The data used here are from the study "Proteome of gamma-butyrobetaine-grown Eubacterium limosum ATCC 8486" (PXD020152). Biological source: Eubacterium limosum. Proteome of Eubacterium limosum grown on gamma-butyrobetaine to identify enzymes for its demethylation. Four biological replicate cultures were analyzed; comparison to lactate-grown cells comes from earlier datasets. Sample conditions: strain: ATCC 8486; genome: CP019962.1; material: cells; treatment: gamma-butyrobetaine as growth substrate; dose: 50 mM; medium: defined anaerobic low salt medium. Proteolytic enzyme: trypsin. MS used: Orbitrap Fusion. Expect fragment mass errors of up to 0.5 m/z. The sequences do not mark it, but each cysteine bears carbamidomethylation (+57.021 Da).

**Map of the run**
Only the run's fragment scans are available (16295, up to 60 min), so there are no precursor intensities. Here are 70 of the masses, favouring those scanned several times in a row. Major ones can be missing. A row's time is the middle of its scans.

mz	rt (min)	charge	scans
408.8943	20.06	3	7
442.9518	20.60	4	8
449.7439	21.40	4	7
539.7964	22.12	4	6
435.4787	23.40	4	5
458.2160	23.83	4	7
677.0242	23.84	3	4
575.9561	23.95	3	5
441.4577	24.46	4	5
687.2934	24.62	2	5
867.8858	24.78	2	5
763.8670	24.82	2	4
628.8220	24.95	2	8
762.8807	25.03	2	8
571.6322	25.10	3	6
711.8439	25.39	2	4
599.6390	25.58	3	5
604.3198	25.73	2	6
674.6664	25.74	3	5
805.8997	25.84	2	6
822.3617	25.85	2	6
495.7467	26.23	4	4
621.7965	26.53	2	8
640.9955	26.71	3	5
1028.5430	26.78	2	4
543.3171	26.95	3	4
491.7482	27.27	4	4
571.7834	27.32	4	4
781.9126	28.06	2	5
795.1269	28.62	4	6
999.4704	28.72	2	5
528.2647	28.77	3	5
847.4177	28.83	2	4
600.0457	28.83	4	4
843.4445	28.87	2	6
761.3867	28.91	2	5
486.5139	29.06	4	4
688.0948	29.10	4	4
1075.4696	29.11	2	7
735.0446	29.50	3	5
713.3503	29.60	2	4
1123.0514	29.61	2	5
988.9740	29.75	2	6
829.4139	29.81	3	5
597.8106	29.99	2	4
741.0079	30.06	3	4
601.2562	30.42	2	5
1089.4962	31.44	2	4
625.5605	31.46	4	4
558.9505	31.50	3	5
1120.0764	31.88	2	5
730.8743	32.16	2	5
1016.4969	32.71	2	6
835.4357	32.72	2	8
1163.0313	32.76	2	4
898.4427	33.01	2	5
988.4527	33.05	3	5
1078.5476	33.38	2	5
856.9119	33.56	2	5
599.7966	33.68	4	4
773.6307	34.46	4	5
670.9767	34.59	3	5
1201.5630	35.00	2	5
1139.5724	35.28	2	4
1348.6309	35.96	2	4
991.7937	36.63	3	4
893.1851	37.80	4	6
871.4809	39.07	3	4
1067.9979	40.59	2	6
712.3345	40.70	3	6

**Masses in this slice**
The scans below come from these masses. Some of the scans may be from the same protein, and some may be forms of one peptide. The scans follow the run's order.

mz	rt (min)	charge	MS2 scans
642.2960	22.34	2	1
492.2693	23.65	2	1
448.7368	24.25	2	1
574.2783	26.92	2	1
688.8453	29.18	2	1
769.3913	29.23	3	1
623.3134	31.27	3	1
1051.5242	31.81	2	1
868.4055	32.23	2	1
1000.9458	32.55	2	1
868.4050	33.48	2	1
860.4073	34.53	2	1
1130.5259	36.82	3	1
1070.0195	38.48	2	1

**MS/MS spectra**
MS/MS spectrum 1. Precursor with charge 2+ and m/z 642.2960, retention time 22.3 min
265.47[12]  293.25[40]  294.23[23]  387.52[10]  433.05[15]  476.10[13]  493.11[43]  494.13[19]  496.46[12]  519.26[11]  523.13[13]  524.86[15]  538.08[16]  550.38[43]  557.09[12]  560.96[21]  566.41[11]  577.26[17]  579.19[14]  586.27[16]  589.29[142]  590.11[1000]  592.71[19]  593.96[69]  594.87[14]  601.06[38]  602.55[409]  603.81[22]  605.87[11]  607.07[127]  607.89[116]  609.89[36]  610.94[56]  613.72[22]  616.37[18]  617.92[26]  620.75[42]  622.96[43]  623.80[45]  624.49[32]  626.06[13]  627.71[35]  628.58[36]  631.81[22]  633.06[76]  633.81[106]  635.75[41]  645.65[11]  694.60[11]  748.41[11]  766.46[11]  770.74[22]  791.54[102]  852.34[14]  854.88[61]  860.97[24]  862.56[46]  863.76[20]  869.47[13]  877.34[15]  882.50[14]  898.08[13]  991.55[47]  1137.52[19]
Proposed peptide: YEEAPAM[+15.9949]ISEK, 99%
Interpreted peaks: 293.25 -> b2, 493.11 -> b4, 494.13 -> b4 isotope, 560.96 -> y10^2, 590.11 -> b5, 791.54 -> y7, 862.56 -> y8, 863.76 -> y8 isotope, 991.55 -> y9

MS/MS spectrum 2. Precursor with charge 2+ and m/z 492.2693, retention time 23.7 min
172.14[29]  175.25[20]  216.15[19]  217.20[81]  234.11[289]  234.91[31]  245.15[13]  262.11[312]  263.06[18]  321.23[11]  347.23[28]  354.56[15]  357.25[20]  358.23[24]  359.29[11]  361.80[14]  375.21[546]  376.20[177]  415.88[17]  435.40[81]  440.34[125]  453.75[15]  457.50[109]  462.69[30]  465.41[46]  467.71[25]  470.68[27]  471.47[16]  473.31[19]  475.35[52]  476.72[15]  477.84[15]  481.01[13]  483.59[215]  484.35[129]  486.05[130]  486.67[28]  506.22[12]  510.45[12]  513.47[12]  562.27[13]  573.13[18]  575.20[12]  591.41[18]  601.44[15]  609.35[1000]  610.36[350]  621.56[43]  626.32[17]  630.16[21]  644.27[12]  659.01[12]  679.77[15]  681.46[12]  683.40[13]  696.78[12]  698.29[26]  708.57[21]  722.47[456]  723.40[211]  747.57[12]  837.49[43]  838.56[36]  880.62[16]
Proposed peptide: NFIPHVEK, 99%
Interpreted peaks: 234.11 -> a2, 262.11 -> b2, 347.23 -> a3, 375.21 -> y3 or b3, 435.40 -> y7^2, 483.59 -> parent-H2O^2, 609.35 -> y5, 610.36 -> y5 isotope, 708.57 -> b6, 722.47 -> y6, 723.40 -> y6 isotope, 837.49 -> b7

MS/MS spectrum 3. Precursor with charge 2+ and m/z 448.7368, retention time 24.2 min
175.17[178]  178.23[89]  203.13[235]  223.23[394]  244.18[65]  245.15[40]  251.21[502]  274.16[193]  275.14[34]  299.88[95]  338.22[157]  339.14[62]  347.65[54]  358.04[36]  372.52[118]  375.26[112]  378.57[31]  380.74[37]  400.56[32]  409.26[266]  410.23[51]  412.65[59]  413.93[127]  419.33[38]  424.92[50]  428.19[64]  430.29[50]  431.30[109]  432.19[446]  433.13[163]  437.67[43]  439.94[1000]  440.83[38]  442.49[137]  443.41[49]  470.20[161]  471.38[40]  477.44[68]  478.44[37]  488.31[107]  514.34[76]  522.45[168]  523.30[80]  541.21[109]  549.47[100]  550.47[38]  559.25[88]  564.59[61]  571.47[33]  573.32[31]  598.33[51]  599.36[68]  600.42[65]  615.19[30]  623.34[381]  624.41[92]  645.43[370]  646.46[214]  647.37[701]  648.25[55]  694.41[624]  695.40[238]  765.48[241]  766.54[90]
Proposed peptide: MAATLAYR, 99%
Interpreted peaks: 175.17 -> y1 or a2, 203.13 -> b2, 274.16 -> b3, 338.22 -> y2, 375.26 -> b4, 409.26 -> y3, 410.23 -> y3 isotope, 439.94 -> parent-H2O^2, 470.20 -> b5-H2O, 471.38 -> b5-H2O isotope, 488.31 -> b5, 522.45 -> y4, 559.25 -> b6, 623.34 -> y5, 624.41 -> y5 isotope, 694.41 -> y6, 695.40 -> y6 isotope, 765.48 -> y7, 766.54 -> y7 isotope

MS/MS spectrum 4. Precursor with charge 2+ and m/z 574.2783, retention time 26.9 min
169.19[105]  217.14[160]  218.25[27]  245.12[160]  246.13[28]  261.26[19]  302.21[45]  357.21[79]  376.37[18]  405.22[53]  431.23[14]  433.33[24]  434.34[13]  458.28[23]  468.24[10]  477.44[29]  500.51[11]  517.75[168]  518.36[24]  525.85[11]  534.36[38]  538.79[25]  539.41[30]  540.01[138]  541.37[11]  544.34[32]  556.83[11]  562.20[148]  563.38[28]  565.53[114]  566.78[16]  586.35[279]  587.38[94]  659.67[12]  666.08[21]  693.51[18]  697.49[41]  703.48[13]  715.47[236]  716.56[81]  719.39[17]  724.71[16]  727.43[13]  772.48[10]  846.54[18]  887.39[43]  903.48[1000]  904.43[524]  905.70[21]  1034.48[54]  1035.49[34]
Proposed peptide: IMGMEPIDGGK, 99%
Interpreted peaks: 217.14 -> a2, 245.12 -> b2, 302.21 -> b3, 405.22 -> a4, 433.33 -> b4, 517.75 -> y10^2, 544.34 -> b5-H2O, 562.20 -> b5, 563.38 -> b5 isotope, 565.53 -> parent-H2O^2, 586.35 -> y6, 587.38 -> y6 isotope, 697.49 -> y7-H2O, 715.47 -> y7, 716.56 -> y7 isotope, 887.39 -> b8, 903.48 -> y9, 904.43 -> y9 isotope, 1034.48 -> y10, 1035.49 -> y10 isotope

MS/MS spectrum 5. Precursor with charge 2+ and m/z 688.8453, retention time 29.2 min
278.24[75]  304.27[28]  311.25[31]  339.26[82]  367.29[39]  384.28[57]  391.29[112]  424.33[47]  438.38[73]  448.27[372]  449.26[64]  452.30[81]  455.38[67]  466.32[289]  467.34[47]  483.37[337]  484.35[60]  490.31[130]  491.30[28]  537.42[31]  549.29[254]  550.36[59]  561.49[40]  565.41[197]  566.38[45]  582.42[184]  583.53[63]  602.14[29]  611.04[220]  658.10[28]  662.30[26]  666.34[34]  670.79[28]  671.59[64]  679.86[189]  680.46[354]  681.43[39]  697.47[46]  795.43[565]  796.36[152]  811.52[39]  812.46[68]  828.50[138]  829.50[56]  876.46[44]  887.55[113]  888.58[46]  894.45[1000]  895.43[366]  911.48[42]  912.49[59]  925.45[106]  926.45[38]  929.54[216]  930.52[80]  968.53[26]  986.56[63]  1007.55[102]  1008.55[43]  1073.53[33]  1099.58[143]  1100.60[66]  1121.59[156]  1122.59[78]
Proposed peptide: GVVNIVDMTGSER, 99%
Interpreted peaks: 304.27 -> y2, 391.29 -> y3, 448.27 -> y4, 449.26 -> y4 isotope, 455.38 -> a5, 466.32 -> b5-NH3, 467.34 -> b5-NH3 isotope, 483.37 -> b5, 484.35 -> b5 isotope, 549.29 -> y5, 550.36 -> y5 isotope, 561.49 -> y10^2, 565.41 -> b6-NH3, 566.38 -> b6-NH3 isotope, 582.42 -> b6, 583.53 -> b6 isotope, 611.04 -> y11^2, 662.30 -> y6-H2O, 679.86 -> parent-H2O^2, 697.47 -> b7, 795.43 -> y7, 796.36 -> y7 isotope, 811.52 -> b8-NH3, 828.50 -> b8, 829.50 -> b8 isotope, 876.46 -> y8-H2O, 894.45 -> y8, 895.43 -> y8 isotope, 911.48 -> b9-H2O, 912.49 -> b9-NH3, 929.54 -> b9, 930.52 -> b9 isotope, 968.53 -> b10-H2O, 986.56 -> b10, 1007.55 -> y9, 1008.55 -> y9 isotope, 1073.53 -> b11, 1121.59 -> y10, 1122.59 -> y10 isotope

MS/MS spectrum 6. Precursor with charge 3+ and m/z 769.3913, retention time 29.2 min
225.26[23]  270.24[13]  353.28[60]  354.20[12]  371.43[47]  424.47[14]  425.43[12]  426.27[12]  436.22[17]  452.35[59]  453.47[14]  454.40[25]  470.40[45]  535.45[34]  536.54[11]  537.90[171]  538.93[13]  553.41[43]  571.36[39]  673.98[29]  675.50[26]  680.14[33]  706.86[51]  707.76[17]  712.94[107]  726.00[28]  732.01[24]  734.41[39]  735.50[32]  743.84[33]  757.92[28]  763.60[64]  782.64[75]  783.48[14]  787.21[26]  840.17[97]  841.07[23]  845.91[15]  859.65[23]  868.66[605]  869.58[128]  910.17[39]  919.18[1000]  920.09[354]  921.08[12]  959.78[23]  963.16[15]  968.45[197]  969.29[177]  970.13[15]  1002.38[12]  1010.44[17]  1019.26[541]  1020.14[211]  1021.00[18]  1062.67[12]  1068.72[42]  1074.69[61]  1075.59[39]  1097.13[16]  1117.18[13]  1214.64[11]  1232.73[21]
Proposed peptide: LGVTVTGDTLCDPKDPIVYDK, 99%
Interpreted peaks: 353.28 -> b4-H2O, 354.20 -> b4-H2O isotope, 371.43 -> b4, 452.35 -> b5-H2O, 453.47 -> b5-H2O isotope, 470.40 -> b5, 537.90 -> y9^2, 553.41 -> b6-H2O, 571.36 -> b6, 675.50 -> y11^2, 712.94 -> y19^3, 734.41 -> y6, 763.60 -> parent-H2O^3, 782.64 -> y13^2, 787.21 -> b15^2, 840.17 -> y14^2, 859.65 -> y15-H2O^2, 868.66 -> y15^2, 910.17 -> y16-H2O^2, 919.18 -> y16^2, 968.45 -> y17^2, 1019.26 -> y18^2, 1068.72 -> y19^2, 1074.69 -> y9, 1075.59 -> y9 isotope, 1232.73 -> b12

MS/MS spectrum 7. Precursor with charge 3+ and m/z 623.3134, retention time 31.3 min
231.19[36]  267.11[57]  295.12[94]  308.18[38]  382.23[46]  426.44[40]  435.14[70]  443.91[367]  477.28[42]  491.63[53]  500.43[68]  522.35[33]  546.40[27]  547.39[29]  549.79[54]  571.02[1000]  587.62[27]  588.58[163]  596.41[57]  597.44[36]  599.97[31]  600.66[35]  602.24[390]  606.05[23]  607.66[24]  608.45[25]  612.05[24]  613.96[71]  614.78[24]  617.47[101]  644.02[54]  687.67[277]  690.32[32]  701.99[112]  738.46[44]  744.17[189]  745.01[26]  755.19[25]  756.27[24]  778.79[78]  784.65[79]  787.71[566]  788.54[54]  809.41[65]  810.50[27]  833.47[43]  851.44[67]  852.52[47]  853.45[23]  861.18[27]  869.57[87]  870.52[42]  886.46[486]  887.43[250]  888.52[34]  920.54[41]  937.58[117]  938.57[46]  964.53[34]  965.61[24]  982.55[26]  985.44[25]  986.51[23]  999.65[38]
Proposed peptide: M[+15.9949]FSISSSIIPVEYGGHK, 99%
Interpreted peaks: 295.12 -> b2, 382.23 -> b3, 443.91 -> y8^2, 477.28 -> b4-H2O, 500.43 -> y9^2, 617.47 -> parent-H2O^3, 644.02 -> y12^2, 687.67 -> y13^2, 690.32 -> y6, 744.17 -> y14^2, 787.71 -> y15^2, 869.57 -> b8, 870.52 -> b8 isotope, 886.46 -> y8, 887.43 -> y8 isotope, 982.55 -> b9, 999.65 -> y9

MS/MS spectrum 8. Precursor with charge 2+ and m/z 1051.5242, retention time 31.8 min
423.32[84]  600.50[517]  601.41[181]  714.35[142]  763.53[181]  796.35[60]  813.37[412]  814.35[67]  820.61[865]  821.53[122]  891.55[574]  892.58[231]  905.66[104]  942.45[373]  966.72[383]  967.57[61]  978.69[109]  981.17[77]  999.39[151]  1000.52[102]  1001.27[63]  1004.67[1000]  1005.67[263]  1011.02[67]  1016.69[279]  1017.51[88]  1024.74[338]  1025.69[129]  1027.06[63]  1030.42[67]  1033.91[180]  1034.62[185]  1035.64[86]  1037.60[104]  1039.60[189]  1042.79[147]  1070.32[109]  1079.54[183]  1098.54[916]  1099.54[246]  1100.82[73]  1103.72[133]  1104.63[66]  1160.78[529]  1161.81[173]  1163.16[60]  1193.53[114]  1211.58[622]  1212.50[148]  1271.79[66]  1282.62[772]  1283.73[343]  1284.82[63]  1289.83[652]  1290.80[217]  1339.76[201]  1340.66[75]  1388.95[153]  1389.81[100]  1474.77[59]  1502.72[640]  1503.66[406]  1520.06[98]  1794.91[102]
Proposed peptide: GLHDCMVEGVLAGYPVTGVK, 99%
Interpreted peaks: 423.32 -> b4, 600.50 -> y6, 601.41 -> y6 isotope, 714.35 -> b6, 763.53 -> y7, 796.35 -> b7-NH3, 813.37 -> b7, 814.35 -> b7 isotope, 820.61 -> y8, 821.53 -> y8 isotope, 891.55 -> y9, 892.58 -> y9 isotope, 942.45 -> b8, 966.72 -> y18^2, 978.69 -> b19^2, 999.39 -> b9, 1000.52 -> b9 isotope, 1004.67 -> y10, 1005.67 -> y10 isotope, 1042.79 -> parent-H2O^2, 1098.54 -> b10, 1099.54 -> b10 isotope, 1103.72 -> y11, 1104.63 -> y11 isotope, 1160.78 -> y12, 1161.81 -> y12 isotope, 1193.53 -> b11-H2O, 1211.58 -> b11, 1212.50 -> b11 isotope, 1271.79 -> y13-H2O, 1282.62 -> b12, 1283.73 -> b12 isotope, 1289.83 -> y13, 1290.80 -> y13 isotope, 1339.76 -> b13, 1340.66 -> b13 isotope, 1388.95 -> y14, 1389.81 -> y14 isotope, 1474.77 -> a14, 1502.72 -> b14, 1503.66 -> b14 isotope, 1520.06 -> y15, 1794.91 -> y17

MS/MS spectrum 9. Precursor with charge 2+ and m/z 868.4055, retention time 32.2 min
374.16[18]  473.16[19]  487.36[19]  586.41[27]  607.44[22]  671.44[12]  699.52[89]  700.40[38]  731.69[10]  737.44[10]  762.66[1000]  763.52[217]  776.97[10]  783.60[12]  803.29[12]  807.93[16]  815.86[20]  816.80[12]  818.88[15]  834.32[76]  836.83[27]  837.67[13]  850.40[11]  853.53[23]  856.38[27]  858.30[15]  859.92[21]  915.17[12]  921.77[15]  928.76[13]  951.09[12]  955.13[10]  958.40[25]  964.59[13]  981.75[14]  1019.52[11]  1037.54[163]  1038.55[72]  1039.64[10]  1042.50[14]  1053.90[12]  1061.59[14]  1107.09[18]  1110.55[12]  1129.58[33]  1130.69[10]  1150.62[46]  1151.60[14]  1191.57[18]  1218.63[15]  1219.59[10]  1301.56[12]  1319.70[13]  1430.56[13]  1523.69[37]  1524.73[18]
Proposed peptide: VIPFELPM[+15.9949]GEGEDMR, 90%
Interpreted peaks: 586.41 -> b5, 607.44 -> y5, 699.52 -> b6, 700.40 -> b6 isotope, 762.66 -> y13^2, 1037.54 -> y9, 1038.55 -> y9 isotope, 1129.58 -> b10, 1130.69 -> b10 isotope, 1150.62 -> y10, 1151.60 -> y10 isotope, 1523.69 -> y13, 1524.73 -> y13 isotope

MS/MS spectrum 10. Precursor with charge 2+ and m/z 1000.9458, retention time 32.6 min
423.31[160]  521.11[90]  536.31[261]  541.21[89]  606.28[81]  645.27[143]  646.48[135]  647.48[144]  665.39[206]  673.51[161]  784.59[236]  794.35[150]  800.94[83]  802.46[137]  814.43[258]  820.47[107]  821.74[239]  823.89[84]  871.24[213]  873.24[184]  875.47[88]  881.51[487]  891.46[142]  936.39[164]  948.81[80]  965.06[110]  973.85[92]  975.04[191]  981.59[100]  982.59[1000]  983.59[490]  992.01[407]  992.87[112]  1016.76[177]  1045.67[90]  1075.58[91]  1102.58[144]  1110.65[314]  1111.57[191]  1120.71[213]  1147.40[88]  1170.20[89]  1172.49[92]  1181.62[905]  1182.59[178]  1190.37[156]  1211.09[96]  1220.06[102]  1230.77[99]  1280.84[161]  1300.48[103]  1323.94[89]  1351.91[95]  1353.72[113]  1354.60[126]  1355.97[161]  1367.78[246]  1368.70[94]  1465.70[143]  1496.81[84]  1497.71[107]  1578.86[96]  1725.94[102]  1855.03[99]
Proposed peptide: EMIMESVAQTSEELM[+15.9949]EK, 99%
Interpreted peaks: 423.31 -> y3, 536.31 -> y4, 606.28 -> a5, 647.48 -> y5-H2O, 665.39 -> y5, 794.35 -> y6, 802.46 -> b7-H2O, 814.43 -> y14^2, 820.47 -> b7, 871.24 -> y15^2, 881.51 -> y7, 891.46 -> b8, 982.59 -> y8, 983.59 -> y8 isotope, 992.01 -> parent-H2O^2, 1102.58 -> b10-H2O, 1110.65 -> y9, 1111.57 -> y9 isotope, 1120.71 -> b10, 1181.62 -> y10, 1182.59 -> y10 isotope, 1280.84 -> y11, 1367.78 -> y12, 1368.70 -> y12 isotope, 1465.70 -> b13, 1496.81 -> y13, 1578.86 -> b14, 1725.94 -> b15, 1855.03 -> b16 or y16-NH3

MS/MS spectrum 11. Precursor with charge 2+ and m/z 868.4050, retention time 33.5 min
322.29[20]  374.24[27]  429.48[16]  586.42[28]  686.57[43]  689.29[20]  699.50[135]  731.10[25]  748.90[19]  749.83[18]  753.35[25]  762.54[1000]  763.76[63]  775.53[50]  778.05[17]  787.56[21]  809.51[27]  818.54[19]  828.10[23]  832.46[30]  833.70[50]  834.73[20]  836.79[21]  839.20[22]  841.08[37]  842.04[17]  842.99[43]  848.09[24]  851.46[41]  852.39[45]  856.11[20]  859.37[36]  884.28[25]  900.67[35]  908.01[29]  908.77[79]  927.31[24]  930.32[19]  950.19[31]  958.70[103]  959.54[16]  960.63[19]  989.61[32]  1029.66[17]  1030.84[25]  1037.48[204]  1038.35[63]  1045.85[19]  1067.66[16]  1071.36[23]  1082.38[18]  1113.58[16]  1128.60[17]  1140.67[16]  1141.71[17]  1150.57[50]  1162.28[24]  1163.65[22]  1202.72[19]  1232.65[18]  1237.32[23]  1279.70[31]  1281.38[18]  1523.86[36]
The same precursor as scan 9. A modification may sit on another residue here, which would move the fragments between the two sites. Shared peaks include that scan's b5, b6, y9, y10, y13 and y13^2.
Proposed peptide: VIPFELPMGEGEDM[+15.9949]R, 99%
Interpreted peaks: 322.29 -> y2, 586.42 -> b5, 699.50 -> b6, 762.54 -> y13^2, 809.51 -> y7, 1037.48 -> y9, 1038.35 -> y9 isotope, 1150.57 -> y10, 1279.70 -> y11, 1523.86 -> y13

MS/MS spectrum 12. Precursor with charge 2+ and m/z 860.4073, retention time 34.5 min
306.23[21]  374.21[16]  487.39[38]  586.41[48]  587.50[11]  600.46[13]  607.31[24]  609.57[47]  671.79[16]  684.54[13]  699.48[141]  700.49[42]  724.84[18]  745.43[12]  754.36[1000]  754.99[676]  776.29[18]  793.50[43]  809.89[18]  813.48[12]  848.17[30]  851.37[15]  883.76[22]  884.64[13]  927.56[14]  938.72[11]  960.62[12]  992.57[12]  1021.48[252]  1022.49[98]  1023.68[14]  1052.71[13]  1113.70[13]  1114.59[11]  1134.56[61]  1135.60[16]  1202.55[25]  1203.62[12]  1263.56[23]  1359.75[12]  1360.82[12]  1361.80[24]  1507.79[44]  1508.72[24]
Against scan 11, the neutral mass is about 16.00 Da lighter. The peaks in common include scan 11's b5 and b6. Moved by the same mass: that scan's y2 to 306.23, y7 to 793.50, y9 to 1021.48, y10 to 1134.56, y11 to 1263.56.
Proposed peptide: VIPFELPMGEGEDMR, 99%
Interpreted peaks: 306.23 -> y2, 586.41 -> b5, 587.50 -> b5 isotope, 607.31 -> y5, 699.48 -> b6, 700.49 -> b6 isotope, 754.36 -> y13^2, 793.50 -> y7, 927.56 -> b8, 1021.48 -> y9, 1022.49 -> y9 isotope, 1134.56 -> y10, 1135.60 -> y10 isotope, 1263.56 -> y11, 1507.79 -> y13, 1508.72 -> y13 isotope

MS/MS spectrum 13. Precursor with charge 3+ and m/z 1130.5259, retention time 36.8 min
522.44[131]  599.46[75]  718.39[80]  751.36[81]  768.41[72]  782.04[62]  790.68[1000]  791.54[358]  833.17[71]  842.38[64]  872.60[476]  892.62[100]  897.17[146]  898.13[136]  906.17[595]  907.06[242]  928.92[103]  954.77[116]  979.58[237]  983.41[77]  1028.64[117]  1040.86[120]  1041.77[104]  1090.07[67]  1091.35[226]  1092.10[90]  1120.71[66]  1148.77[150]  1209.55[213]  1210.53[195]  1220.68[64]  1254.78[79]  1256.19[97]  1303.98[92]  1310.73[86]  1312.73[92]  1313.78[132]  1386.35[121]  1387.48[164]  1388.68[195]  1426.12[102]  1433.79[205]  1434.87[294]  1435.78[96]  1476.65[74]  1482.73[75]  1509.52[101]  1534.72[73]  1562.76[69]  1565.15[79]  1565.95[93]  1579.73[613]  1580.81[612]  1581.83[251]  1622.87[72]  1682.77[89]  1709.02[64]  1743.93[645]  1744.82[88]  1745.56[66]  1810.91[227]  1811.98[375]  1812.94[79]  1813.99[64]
Proposed peptide: KQSGGSGQFGDVWVTFEPGDTPNDDFVFIDK, 90%
Interpreted peaks: 522.44 -> y4, 790.68 -> y14^2, 897.17 -> b17-H2O^2, 906.17 -> b17^2, 954.77 -> b18^2, 983.41 -> b19^2, 1028.64 -> y18^2, 1040.86 -> b20^2, 1091.35 -> b21^2, 1120.71 -> a12, 1148.77 -> b12, 1209.55 -> y10, 1210.53 -> y10 isotope, 1310.73 -> y11, 1433.79 -> b14, 1434.87 -> b27^2, 1482.73 -> y13, 1534.72 -> b15, 1562.76 -> y14-NH3, 1565.15 -> b29^2, 1579.73 -> y14, 1580.81 -> y14 isotope, 1709.02 -> y15, 1810.91 -> b17

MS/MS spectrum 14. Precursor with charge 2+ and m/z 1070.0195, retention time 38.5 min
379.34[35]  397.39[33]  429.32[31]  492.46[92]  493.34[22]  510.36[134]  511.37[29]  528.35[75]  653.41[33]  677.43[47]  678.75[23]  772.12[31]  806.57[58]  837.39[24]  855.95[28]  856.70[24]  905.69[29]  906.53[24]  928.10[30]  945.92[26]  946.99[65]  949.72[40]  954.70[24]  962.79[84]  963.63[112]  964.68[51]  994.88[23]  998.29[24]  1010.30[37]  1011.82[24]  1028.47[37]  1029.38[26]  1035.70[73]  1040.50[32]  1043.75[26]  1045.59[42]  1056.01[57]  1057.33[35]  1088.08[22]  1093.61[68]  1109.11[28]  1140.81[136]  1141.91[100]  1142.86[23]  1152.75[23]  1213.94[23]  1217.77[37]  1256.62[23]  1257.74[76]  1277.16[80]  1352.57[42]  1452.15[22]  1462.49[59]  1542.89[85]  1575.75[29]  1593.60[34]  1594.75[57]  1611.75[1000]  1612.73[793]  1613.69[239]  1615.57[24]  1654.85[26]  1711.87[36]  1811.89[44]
Proposed peptide: LTITVPEEYMGDIMGDLNK, 99%
Interpreted peaks: 429.32 -> b4, 510.36 -> b5-H2O, 677.43 -> y6, 806.57 -> y14^2, 855.95 -> y15^2, 962.79 -> y17^2, 1093.61 -> y10, 1256.62 -> y11, 1575.75 -> b14-H2O, 1594.75 -> y14-NH3, 1611.75 -> y14, 1612.73 -> y14 isotope, 1811.89 -> y16

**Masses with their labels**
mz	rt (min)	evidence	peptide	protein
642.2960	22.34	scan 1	YEEAPAM[+15.9949]ISEK	fusA
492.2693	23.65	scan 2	NFIPHVEK	fusA
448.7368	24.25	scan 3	MAATLAYR	fusA
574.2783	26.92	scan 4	IMGMEPIDGGK	fusA
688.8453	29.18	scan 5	GVVNIVDMTGSER	fusA
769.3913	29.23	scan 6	LGVTVTGDTLCDPKDPIVYDK	fusA
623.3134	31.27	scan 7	M[+15.9949]FSISSSIIPVEYGGHK	fusA
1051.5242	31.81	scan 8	GLHDCMVEGVLAGYPVTGVK	fusA
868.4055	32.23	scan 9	VIPFELPM[+15.9949]GEGEDMR	fusA
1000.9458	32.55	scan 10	EMIMESVAQTSEELM[+15.9949]EK	fusA
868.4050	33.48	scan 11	VIPFELPMGEGEDM[+15.9949]R	fusA
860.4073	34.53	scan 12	VIPFELPMGEGEDMR	fusA
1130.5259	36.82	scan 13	KQSGGSGQFGDVWVTFEPGDTPNDDFVFIDK	fusA
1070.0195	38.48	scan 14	LTITVPEEYMGDIMGDLNK	fusA

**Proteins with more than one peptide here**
- Scans 1, 2, 3, 4, 5, 6, 7, 8, 9, 10, 11, 12, 13 and 14: 12 peptides of Elongation factor G (fusA, A0AAC9QUZ2). These scans cover residues 59-75, 158-185, 208-224, 375-395, 493-523, 532-559, 579-586, 603-621, 626-636 and 672-682 of its 694 residues.